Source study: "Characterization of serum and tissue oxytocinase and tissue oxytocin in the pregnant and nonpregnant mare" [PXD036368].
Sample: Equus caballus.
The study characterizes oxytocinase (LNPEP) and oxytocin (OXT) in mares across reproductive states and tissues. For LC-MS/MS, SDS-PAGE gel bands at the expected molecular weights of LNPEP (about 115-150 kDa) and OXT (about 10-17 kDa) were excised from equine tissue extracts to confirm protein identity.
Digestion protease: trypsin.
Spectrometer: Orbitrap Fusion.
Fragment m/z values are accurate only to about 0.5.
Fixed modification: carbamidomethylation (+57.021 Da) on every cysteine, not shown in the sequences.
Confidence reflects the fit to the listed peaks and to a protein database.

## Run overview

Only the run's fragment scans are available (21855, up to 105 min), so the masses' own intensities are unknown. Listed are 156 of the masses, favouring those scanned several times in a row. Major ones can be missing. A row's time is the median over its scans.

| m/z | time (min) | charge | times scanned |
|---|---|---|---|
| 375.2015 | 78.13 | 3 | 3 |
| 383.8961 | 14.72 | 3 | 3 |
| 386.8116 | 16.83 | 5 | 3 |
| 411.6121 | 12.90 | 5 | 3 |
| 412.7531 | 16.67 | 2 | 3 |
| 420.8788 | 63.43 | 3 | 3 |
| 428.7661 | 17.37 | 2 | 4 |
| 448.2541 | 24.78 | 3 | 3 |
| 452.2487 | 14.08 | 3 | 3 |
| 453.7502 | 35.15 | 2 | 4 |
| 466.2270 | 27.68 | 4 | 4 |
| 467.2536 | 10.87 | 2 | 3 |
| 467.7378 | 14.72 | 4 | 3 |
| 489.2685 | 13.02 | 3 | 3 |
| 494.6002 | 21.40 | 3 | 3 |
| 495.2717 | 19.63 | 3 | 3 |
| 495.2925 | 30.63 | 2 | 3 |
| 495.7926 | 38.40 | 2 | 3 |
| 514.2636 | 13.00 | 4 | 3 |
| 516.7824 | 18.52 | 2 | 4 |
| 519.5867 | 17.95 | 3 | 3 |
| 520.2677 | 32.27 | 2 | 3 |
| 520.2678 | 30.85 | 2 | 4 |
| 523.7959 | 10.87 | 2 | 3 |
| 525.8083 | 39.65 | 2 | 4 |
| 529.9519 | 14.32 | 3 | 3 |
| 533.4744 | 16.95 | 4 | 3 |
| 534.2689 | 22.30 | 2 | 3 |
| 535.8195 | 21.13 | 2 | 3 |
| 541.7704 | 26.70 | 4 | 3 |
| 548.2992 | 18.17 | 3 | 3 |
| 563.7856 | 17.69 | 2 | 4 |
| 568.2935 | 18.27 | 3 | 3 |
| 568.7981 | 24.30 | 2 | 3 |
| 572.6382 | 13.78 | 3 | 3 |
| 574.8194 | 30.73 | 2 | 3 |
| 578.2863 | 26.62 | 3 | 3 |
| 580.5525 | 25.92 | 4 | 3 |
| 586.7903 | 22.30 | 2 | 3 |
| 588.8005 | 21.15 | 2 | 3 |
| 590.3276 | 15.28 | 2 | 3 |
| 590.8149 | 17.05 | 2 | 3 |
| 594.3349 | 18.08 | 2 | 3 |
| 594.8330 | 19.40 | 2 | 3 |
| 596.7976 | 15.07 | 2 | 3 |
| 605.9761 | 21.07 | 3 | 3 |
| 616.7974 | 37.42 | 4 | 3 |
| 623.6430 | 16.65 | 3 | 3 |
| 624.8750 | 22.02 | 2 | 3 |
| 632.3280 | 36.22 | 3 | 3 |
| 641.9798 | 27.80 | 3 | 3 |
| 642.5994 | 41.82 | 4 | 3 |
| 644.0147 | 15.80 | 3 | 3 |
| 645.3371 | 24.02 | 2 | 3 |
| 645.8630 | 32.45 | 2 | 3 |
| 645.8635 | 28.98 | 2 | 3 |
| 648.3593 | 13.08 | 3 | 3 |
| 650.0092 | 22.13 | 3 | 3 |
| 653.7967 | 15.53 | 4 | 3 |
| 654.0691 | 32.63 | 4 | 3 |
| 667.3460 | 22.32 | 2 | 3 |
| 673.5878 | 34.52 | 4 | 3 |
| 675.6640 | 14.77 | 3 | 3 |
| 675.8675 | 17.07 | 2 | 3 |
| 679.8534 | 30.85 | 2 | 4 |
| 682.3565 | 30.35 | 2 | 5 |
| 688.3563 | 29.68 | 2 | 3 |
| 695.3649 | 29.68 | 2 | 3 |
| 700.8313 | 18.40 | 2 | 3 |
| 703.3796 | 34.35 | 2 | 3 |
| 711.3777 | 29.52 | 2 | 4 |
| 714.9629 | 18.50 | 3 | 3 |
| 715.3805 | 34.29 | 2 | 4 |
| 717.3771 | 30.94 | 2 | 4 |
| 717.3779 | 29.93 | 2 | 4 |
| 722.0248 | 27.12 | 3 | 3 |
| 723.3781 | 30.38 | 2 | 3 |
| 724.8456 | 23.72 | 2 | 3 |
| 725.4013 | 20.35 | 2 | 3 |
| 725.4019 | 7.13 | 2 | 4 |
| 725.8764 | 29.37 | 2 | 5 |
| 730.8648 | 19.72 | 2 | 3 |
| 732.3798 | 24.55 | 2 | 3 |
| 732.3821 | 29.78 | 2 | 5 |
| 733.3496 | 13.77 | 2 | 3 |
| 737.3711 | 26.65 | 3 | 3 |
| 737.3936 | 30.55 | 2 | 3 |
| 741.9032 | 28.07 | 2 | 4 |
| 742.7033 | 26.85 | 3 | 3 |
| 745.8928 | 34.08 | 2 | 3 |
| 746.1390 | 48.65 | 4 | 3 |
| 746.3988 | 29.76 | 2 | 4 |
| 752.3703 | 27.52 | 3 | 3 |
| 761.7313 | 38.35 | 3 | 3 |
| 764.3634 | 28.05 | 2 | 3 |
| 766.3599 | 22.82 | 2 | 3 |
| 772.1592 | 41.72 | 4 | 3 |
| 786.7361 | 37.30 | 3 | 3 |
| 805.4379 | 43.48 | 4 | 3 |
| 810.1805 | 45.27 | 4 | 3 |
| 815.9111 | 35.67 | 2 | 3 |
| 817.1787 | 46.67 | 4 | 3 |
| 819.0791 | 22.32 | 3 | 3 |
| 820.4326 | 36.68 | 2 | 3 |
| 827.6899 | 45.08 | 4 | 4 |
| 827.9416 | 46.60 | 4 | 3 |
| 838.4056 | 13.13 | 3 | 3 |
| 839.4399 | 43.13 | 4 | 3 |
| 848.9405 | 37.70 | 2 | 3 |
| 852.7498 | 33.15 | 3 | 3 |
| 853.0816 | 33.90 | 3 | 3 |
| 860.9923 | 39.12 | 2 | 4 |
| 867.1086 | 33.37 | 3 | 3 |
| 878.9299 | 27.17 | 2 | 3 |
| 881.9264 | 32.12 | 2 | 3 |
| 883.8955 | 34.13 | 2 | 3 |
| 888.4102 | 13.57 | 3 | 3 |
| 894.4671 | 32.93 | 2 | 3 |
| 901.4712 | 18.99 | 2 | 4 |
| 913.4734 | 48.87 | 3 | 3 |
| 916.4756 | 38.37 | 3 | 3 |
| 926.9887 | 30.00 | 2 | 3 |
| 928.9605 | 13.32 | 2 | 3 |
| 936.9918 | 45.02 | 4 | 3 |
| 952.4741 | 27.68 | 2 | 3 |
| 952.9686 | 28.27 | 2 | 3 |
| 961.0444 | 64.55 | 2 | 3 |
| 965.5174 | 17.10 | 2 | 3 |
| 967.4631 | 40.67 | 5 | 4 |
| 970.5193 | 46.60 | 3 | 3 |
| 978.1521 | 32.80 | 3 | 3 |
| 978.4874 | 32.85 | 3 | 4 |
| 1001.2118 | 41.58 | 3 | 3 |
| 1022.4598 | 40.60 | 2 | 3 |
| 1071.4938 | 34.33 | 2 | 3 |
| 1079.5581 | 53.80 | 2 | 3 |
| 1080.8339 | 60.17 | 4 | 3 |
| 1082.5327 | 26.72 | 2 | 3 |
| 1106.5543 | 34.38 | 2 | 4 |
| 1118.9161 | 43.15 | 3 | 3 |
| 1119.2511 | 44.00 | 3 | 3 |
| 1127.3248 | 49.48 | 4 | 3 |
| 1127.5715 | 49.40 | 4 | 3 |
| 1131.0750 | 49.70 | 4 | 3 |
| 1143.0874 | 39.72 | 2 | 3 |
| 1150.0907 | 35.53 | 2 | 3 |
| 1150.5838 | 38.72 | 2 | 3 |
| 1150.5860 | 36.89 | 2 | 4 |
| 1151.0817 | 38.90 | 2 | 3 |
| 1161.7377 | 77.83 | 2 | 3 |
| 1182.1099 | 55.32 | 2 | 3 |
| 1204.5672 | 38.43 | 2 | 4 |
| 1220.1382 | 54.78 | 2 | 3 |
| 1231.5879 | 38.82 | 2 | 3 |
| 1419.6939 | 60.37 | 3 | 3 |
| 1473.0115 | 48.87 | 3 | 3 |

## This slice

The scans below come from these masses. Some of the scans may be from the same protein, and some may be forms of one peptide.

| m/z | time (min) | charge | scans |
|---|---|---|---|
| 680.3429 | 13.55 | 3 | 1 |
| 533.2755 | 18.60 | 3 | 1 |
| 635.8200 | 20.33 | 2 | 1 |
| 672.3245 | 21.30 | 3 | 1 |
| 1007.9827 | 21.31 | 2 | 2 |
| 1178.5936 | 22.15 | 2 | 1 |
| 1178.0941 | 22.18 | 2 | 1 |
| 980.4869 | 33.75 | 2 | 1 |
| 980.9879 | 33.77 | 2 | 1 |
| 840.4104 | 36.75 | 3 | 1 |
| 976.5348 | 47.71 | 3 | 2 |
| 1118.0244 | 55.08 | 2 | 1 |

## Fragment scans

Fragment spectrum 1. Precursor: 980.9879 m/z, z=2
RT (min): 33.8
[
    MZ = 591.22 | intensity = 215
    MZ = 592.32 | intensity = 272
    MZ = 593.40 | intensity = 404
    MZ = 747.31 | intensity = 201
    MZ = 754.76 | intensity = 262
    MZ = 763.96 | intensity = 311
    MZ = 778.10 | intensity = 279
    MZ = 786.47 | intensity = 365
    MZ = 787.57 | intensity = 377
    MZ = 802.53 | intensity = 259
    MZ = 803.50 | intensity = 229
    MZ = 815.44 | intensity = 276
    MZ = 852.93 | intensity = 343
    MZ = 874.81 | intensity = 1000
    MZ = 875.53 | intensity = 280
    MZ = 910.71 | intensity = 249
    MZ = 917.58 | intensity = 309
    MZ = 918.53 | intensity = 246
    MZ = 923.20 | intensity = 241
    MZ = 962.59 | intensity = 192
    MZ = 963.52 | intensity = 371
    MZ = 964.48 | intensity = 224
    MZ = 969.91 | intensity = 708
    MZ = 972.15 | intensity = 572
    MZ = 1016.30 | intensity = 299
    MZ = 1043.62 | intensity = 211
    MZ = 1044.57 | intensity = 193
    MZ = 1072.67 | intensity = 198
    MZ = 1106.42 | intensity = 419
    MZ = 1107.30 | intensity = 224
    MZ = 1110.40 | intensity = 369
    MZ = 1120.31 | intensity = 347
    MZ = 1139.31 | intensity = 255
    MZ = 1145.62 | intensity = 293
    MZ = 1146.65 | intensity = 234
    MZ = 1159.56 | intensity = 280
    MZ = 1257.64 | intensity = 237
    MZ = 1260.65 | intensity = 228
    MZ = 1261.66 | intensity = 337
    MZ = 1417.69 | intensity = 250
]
Potential peptides:
  KAENTGVDLDDVWELQK via the M+1 peak (85%)
Peak assignments: 802.53 y6 | 815.44 b8 | 917.58 y7 | 1043.62 b10 | 1145.62 y9 | 1146.65 y9 isotope | 1257.64 b12 | 1260.65 y10

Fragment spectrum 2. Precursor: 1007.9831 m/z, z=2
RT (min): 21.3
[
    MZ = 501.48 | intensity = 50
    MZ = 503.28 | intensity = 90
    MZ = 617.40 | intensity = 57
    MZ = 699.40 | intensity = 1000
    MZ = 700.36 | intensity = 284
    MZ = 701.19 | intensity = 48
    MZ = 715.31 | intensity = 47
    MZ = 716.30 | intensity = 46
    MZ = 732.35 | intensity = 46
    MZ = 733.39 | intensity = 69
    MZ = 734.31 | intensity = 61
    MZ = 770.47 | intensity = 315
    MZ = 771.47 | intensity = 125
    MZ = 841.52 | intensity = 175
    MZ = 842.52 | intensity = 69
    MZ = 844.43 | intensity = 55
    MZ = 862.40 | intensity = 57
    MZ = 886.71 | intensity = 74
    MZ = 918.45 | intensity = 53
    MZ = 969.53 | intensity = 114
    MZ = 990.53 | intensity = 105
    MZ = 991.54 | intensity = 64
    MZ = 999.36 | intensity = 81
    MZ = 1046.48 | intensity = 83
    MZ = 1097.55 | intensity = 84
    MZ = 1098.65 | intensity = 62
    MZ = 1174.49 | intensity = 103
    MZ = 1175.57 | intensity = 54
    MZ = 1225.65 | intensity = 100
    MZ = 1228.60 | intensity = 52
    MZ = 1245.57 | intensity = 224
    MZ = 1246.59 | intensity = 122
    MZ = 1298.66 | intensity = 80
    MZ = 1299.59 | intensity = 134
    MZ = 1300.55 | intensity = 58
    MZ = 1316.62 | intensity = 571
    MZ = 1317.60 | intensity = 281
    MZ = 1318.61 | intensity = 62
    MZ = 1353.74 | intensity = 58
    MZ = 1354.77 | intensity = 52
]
Potential peptides:
  DQAEAFQQQQAAPVEGAAR (99%)
Peak assignments: 503.28 y5 | 699.40 y7 | 700.36 y7 isotope | 770.47 y8 | 771.47 y8 isotope | 841.52 y9 | 842.52 y9 isotope | 918.45 b8 | 969.53 y10 | 1046.48 b9 | 1097.55 y11 | 1098.65 y11 isotope | 1174.49 b10 | 1175.57 b10 isotope | 1225.65 y12 | 1228.60 b11-NH3 | 1245.57 b11 | 1246.59 b11 isotope | 1298.66 b12-H2O | 1299.59 b12-NH3 | 1300.55 b12-NH3 isotope | 1316.62 b12 | 1317.60 b12 isotope | 1353.74 y13 | 1354.77 y13 isotope

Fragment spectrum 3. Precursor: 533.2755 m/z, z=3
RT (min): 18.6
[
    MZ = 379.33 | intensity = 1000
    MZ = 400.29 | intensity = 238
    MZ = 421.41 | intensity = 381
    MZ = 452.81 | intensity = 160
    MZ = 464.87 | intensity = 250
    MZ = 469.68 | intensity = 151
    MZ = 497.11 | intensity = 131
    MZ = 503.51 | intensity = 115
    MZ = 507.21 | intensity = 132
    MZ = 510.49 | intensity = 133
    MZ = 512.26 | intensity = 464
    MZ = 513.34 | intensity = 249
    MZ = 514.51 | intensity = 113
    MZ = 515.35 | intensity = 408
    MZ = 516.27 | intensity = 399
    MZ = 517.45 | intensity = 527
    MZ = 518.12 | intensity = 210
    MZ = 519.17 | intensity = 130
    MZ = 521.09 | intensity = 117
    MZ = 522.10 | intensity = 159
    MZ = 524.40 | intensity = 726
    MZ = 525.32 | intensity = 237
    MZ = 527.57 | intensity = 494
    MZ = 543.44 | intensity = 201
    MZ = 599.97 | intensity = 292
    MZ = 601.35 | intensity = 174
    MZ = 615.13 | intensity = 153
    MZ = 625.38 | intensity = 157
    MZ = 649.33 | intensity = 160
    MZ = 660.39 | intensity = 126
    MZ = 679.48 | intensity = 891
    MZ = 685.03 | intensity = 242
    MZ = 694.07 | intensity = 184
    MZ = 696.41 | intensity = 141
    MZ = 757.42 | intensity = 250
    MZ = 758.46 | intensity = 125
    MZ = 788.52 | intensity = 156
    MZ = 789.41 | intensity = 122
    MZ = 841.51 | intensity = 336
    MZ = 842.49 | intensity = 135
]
Potential peptides:
  KLAHDEFPM(+15.99)LPQR (99%)
Peak assignments: 379.33 y6^2 | 400.29 y3 | 421.41 b7^2 | 452.81 y7^2 | 513.34 y4 | 514.51 y4 isotope | 517.45 y8^2 | 527.57 p-H2O^3 | 543.44 b9^2 | 599.97 b10^2 | 660.39 y5 | 757.42 y6 | 758.46 y6 isotope | 841.51 b7 | 842.49 b7 isotope

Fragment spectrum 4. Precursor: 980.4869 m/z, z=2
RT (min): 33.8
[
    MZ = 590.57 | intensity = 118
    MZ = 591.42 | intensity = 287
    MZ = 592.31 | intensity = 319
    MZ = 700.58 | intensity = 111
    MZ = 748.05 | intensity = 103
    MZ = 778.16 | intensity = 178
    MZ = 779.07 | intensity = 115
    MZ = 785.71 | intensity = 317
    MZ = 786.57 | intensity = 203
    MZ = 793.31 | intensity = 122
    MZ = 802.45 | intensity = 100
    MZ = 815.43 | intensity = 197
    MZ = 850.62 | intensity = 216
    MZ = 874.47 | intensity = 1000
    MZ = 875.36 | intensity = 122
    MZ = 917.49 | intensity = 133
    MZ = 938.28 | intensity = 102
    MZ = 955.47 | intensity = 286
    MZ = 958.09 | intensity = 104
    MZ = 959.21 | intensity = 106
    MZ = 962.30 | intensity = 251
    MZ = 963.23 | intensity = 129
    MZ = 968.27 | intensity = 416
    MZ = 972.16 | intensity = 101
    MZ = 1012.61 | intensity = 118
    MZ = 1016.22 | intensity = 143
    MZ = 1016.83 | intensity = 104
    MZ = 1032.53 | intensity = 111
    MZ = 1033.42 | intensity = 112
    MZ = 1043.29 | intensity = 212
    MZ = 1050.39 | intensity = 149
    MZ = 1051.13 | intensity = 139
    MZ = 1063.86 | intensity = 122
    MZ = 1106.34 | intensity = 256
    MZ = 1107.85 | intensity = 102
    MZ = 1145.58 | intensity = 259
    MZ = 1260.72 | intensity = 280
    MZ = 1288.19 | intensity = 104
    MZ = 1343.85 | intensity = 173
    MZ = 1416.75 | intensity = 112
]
Potential peptides:
  KAENTGVDLDDVWELQK (90%)
Peak assignments: 802.45 y6 | 815.43 b8 | 917.49 y7 | 1032.53 y8 | 1145.58 y9 | 1260.72 y10 | 1416.75 y12

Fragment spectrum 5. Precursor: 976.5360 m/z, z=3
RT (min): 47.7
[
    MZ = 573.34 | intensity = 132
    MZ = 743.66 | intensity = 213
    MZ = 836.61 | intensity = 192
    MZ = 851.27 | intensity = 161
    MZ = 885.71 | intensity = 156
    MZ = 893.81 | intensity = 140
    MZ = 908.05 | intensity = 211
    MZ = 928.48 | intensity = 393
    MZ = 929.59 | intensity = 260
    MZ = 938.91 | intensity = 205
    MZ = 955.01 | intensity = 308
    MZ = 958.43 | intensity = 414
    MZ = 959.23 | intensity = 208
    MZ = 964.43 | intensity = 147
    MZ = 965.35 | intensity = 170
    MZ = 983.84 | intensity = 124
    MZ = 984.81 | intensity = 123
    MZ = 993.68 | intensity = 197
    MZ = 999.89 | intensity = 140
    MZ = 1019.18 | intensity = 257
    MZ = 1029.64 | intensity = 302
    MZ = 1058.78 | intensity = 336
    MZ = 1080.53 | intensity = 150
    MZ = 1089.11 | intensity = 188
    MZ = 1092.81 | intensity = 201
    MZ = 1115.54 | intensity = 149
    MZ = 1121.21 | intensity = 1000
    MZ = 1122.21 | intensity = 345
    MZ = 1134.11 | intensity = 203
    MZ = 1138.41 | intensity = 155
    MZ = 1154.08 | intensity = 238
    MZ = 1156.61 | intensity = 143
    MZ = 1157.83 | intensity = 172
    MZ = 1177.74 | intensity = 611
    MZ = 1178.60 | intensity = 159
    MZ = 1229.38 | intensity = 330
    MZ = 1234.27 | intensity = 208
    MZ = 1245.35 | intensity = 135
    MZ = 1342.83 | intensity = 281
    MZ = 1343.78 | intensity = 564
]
Potential peptides:
  LKDINNIADDLLFEGLLTPEGTQIRK via the M+1 peak (90%)
Peak assignments: 743.66 b13^2 | 836.61 b15^2 | 908.05 y16^2 | 928.48 y8 | 929.59 y8 isotope | 965.35 y17^2 | 999.89 b18^2 | 1029.64 y9 | 1058.78 y19^2 | 1115.54 y20^2 | 1229.38 y22^2

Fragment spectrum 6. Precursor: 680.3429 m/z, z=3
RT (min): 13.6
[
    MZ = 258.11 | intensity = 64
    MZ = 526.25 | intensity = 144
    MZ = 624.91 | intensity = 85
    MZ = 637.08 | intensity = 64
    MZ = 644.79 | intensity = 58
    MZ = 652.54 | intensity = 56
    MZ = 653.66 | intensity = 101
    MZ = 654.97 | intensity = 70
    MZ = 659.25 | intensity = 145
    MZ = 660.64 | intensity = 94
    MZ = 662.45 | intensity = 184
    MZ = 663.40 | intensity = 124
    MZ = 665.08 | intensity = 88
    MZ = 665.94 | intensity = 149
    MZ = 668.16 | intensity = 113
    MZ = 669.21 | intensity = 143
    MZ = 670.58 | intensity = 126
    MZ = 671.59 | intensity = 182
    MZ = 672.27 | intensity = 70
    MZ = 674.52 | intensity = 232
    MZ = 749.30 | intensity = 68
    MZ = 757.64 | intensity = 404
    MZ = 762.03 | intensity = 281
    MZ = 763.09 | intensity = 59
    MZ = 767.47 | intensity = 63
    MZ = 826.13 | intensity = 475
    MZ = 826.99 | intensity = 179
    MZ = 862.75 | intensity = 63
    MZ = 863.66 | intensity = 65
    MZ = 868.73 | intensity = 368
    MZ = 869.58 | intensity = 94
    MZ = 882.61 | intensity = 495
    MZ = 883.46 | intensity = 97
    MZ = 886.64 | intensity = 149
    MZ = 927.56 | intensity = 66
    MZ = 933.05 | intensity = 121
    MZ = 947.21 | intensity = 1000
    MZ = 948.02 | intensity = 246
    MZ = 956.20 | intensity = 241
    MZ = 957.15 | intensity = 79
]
Potential peptides:
  (-17.03)-QREEPGSITQRQEQIEK (90%)
Peak assignments: 258.11 y2-H2O | 526.25 b4 | 637.08 y10^2 | 671.59 y11-H2O^2 | 674.52 p-H2O^3 | 749.30 b7-H2O | 757.64 y13^2 | 762.03 b13^2 | 767.47 b7 | 826.13 b14^2 | 882.61 b15^2 | 886.64 y15^2 | 947.21 b16^2

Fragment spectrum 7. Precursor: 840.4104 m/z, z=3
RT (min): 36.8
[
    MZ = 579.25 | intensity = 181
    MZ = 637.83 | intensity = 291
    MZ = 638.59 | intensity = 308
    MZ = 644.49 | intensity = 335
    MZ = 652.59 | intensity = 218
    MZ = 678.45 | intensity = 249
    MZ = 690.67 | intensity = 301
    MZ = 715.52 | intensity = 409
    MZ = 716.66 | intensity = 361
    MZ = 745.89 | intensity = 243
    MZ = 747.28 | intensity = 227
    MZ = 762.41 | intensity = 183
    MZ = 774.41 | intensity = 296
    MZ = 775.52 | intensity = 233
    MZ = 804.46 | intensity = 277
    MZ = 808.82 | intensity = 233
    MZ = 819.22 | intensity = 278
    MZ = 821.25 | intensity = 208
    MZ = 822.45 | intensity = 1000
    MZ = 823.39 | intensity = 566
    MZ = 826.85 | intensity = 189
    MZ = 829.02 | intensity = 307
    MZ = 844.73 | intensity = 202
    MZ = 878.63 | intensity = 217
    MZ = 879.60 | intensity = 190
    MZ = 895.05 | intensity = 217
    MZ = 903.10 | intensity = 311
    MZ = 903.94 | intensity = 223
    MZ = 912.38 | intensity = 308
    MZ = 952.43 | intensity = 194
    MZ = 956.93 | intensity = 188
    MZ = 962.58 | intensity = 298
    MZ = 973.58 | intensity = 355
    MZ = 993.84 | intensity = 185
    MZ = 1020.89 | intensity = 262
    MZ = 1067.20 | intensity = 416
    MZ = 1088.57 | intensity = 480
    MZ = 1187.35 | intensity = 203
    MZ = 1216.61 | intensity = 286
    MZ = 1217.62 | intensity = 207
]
Potential peptides:
  EKEPIVDNTNYGADEEAAEALLK (99%)
Peak assignments: 644.49 y6 | 652.59 b11^2 | 678.45 b6-H2O | 690.67 y13^2 | 715.52 y7 | 747.28 y14^2 | 903.10 b16^2 | 912.38 y17^2 | 973.58 y9 | 1067.20 y20^2 | 1088.57 y10 | 1187.35 b22^2 | 1216.61 y12 | 1217.62 y12 isotope

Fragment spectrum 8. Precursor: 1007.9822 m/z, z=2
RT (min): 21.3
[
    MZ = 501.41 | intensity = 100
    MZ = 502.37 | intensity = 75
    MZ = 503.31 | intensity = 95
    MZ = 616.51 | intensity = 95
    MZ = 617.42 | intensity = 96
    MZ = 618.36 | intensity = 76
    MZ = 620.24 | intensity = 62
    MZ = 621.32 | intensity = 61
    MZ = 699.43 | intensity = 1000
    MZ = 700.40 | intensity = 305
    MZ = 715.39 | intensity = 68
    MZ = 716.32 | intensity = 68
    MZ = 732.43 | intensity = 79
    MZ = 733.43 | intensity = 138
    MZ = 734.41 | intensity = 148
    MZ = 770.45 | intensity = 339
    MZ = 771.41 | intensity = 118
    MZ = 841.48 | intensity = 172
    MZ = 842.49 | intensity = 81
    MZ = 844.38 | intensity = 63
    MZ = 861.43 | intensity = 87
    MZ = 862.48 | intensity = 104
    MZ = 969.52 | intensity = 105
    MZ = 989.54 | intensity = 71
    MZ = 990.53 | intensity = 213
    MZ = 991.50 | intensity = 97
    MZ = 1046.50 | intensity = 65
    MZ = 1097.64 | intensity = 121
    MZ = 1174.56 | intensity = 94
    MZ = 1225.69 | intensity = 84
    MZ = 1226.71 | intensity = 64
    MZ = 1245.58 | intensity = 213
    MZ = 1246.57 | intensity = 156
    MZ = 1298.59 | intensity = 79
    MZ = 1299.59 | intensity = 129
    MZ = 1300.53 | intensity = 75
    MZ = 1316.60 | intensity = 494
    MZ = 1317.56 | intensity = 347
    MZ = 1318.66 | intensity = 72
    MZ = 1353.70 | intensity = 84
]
The same precursor as scan 2 and at about the same time. The peaks in common include that scan's y5, y7, y8, y9, y10, y11, y12 and y13.
Potential peptides:
  DQAEAFQQQQAAPVEGAAR (90%)
Peak assignments: 503.31 y5 | 699.43 y7 | 700.40 y7 isotope | 770.45 y8 | 771.41 y8 isotope | 841.48 y9 | 842.49 y9 isotope | 969.52 y10 | 1046.50 b9 | 1097.64 y11 | 1174.56 b10 | 1225.69 y12 | 1226.71 y12 isotope | 1245.58 b11 | 1246.57 b11 isotope | 1298.59 b12-H2O | 1299.59 b12-NH3 | 1300.53 b12-NH3 isotope | 1316.60 b12 | 1317.56 b12 isotope | 1353.70 y13

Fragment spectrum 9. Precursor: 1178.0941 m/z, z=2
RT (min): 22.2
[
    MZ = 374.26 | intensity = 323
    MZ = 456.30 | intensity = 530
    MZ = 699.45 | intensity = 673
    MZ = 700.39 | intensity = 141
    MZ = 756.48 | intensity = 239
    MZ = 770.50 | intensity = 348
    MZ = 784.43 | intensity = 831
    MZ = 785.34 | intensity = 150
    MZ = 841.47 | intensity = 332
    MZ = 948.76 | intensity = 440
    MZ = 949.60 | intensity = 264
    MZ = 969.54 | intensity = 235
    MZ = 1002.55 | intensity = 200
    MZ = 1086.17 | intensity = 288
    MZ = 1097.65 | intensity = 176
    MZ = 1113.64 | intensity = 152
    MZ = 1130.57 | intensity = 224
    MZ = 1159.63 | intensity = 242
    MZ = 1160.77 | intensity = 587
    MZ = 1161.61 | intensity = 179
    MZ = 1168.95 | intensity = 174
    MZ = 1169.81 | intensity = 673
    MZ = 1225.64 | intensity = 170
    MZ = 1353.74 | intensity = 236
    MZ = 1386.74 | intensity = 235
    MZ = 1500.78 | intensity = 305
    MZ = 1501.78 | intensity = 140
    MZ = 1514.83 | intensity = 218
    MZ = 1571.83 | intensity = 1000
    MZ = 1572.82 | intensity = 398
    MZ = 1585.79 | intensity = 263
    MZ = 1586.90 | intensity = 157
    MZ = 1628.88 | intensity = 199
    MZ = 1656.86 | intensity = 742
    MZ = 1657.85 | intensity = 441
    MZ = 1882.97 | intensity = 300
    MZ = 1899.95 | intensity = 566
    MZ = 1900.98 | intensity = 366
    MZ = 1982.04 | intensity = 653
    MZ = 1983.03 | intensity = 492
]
Relative to scan 2, this peptide measures about 340.22 Da heavier. The peaks in common include that scan's y7, y8, y9, y10, y11, y12 and y13. Shifted by that mass: that scan's b9 to 1386.74 (b12 here), b10 to 1514.83 (b13 here), b11 to 1585.79 (b14 here), b12 to 1656.86 (b15 here).
Potential peptides:
  ALRDQAEAFQQQQAAPVEGAAR (99%)
Peak assignments: 374.26 y4 | 456.30 b4 | 699.45 y7 | 700.39 y7 isotope | 756.48 a7 | 770.50 y8 | 784.43 b7 | 785.34 b7 isotope | 841.47 y9 | 969.54 y10 | 1002.55 b9 | 1086.17 y20^2 | 1097.65 y11 | 1113.64 b10-NH3 | 1130.57 b10 | 1168.95 p-H2O^2 | 1225.64 y12 | 1353.74 y13 | 1386.74 b12 | 1500.78 y14 | 1501.78 y14 isotope | 1514.83 b13 | 1571.83 y15 | 1572.82 y15 isotope | 1585.79 b14 | 1586.90 b14 isotope | 1628.88 a15 | 1656.86 b15 | 1657.85 b15 isotope | 1882.97 y18-NH3 | 1899.95 y18 | 1900.98 y18 isotope | 1982.04 b18 | 1983.03 b18 isotope

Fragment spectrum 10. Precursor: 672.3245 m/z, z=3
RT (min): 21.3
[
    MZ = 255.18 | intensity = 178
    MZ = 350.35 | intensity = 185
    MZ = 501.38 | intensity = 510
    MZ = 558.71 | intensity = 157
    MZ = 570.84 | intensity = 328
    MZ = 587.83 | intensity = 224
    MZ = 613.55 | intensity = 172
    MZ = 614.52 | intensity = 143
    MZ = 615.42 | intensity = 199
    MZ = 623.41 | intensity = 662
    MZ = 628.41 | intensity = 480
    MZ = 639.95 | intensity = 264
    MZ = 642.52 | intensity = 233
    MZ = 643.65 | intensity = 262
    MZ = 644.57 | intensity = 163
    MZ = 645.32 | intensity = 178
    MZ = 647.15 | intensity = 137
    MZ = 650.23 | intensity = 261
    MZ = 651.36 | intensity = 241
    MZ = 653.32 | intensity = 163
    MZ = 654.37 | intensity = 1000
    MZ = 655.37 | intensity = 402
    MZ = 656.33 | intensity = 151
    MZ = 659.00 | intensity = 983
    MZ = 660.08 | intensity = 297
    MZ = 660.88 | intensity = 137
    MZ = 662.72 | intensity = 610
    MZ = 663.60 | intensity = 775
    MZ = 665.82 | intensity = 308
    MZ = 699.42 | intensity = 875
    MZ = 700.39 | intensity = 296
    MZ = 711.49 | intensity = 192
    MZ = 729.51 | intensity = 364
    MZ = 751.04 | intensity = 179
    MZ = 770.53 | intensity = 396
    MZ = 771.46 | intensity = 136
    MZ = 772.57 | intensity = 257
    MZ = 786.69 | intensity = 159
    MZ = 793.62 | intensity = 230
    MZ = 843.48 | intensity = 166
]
Potential peptides:
  DQAEAFQQQQAAPVEGAAR (90%)
Peak assignments: 350.35 y7^2 | 587.83 b10^2 | 613.55 y12^2 | 623.41 b11^2 | 645.32 b6-NH3 | 659.00 b12^2 | 699.42 y7 | 700.39 y7 isotope | 751.04 y14^2 | 770.53 y8 | 771.46 y8 isotope | 786.69 y15^2

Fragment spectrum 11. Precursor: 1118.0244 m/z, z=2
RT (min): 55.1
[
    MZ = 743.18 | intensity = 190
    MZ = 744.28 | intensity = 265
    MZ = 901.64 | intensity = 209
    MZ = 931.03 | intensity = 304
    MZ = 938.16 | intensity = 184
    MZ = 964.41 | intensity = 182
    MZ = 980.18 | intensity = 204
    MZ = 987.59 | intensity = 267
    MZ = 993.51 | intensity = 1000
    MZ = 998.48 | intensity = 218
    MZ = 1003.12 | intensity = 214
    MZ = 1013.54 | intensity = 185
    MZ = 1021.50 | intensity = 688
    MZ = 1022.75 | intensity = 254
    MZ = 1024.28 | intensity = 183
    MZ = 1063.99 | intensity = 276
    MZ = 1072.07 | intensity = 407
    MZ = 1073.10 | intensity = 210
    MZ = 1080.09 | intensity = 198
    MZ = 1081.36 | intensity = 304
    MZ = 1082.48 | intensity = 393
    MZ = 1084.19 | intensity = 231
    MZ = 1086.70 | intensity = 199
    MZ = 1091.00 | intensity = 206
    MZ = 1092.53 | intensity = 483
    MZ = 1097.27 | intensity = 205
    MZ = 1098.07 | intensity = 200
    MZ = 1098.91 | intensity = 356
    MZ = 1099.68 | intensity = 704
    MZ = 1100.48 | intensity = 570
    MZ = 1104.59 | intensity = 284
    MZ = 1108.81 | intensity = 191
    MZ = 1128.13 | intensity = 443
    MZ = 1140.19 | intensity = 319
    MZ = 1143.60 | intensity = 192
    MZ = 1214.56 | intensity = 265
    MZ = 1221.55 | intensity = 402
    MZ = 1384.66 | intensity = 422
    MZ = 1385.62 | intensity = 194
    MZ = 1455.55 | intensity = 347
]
Potential peptides:
  YNEFLLAYEAGDM(+15.99)LDWIR (90%)
Peak assignments: 964.41 y7 | 1021.50 y8 | 1092.53 y9 | 1143.60 b9 | 1214.56 b10 | 1221.55 y10 | 1384.66 y11 | 1385.62 y11 isotope | 1455.55 y12

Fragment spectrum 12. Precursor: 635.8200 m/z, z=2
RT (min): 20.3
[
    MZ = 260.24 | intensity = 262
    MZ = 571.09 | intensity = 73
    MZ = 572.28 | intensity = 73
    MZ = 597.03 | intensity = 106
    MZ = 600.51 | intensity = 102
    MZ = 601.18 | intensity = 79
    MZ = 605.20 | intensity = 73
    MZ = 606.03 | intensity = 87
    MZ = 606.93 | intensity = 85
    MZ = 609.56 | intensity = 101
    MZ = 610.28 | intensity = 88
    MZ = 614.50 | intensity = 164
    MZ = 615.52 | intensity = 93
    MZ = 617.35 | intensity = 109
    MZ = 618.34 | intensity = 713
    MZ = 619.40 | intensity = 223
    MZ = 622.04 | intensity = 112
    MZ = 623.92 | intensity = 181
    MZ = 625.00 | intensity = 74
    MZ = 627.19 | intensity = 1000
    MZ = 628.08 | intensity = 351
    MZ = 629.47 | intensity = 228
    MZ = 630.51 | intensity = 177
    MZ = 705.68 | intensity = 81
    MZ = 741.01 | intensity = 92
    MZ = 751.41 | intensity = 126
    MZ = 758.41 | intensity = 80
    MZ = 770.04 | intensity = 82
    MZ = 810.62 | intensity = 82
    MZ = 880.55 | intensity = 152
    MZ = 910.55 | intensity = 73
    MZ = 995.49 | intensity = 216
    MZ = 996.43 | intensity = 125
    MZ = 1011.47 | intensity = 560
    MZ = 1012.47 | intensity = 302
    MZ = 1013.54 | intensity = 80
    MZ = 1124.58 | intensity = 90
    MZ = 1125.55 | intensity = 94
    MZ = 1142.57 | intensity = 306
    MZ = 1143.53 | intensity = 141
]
Potential peptides:
  KFDEFQTDLK (99%)
Peak assignments: 260.24 y2 | 627.19 p-H2O^2 | 751.41 y6 | 880.55 y7 | 995.49 y8 | 996.43 y8 isotope | 1011.47 b8 | 1012.47 b8 isotope | 1124.58 b9 | 1125.55 y9-NH3 | 1142.57 y9 | 1143.53 y9 isotope

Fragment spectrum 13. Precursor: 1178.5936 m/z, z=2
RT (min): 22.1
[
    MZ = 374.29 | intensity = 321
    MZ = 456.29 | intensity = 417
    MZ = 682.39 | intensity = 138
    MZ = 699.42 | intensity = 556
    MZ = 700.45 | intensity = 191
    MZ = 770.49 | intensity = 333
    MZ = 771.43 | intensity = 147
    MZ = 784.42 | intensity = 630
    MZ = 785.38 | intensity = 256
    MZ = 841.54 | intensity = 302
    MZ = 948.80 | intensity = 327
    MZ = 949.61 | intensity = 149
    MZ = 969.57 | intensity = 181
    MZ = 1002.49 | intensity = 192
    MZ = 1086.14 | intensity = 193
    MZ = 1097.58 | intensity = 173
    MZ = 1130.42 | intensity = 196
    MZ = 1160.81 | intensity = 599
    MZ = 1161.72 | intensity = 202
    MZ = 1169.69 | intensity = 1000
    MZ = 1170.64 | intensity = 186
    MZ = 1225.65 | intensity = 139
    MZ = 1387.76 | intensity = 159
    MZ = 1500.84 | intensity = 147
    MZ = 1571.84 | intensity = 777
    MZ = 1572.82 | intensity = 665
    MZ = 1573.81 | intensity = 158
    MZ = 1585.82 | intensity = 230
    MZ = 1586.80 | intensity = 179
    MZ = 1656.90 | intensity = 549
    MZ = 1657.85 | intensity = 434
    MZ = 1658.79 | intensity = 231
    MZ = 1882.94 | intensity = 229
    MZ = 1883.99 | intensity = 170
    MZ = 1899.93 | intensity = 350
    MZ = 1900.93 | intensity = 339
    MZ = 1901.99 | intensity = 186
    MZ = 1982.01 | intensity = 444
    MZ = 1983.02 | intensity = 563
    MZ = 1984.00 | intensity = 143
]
Potential peptides:
  ALRDQAEAFQQQQAAPVEGAAR via the M+1 peak (99%)
Peak assignments: 374.29 y4 | 456.29 b4 | 682.39 y7-NH3 | 699.42 y7 | 700.45 y7 isotope | 770.49 y8 | 771.43 y8 isotope | 784.42 b7 | 785.38 b7 isotope | 841.54 y9 | 969.57 y10 | 1002.49 b9 | 1086.14 y20^2 | 1097.58 y11 | 1130.42 b10 | 1225.65 y12 | 1500.84 y14 | 1571.84 y15 | 1572.82 y15 isotope | 1585.82 b14 | 1586.80 b14 isotope | 1656.90 b15 | 1657.85 b15 isotope | 1882.94 y18-NH3 | 1883.99 y18-NH3 isotope | 1899.93 y18 | 1900.93 y18 isotope | 1982.01 b18 | 1983.02 b18 isotope

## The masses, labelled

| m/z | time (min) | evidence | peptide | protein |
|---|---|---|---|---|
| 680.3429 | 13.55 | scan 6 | (-17.03)-QREEPGSITQRQEQIEK | SPTA1 |
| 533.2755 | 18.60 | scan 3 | KLAHDEFPM(+15.99)LPQR | SPTA1 |
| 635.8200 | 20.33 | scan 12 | KFDEFQTDLK | SPTA1 |
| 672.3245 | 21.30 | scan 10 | DQAEAFQQQQAAPVEGAAR | SPTA1 |
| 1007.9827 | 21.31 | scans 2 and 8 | DQAEAFQQQQAAPVEGAAR | SPTA1 |
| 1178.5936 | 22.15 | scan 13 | ALRDQAEAFQQQQAAPVEGAAR via the M+1 peak | SPTA1 |
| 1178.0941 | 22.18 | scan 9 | ALRDQAEAFQQQQAAPVEGAAR | SPTA1 |
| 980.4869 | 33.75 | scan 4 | KAENTGVDLDDVWELQK | SPTA1 |
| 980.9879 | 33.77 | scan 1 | KAENTGVDLDDVWELQK via the M+1 peak | SPTA1 |
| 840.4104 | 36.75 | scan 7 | EKEPIVDNTNYGADEEAAEALLK | SPTA1 |
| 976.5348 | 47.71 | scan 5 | LKDINNIADDLLFEGLLTPEGTQIRK via the M+1 peak | SPTA1 |
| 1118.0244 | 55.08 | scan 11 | YNEFLLAYEAGDM(+15.99)LDWIR | SPTA1 |

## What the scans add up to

- Scans 1, 2, 3, 4, 5, 6, 7, 8, 9, 10, 11, 12 and 13: 9 peptides of Spectrin alpha, erythrocytic 1 (SPTA1, F6ZK25). These scans cover residues 908-930, 948-969, 1024-1053, 1073-1090, 1093-1119 and 1125-1150 of its 2320 residues.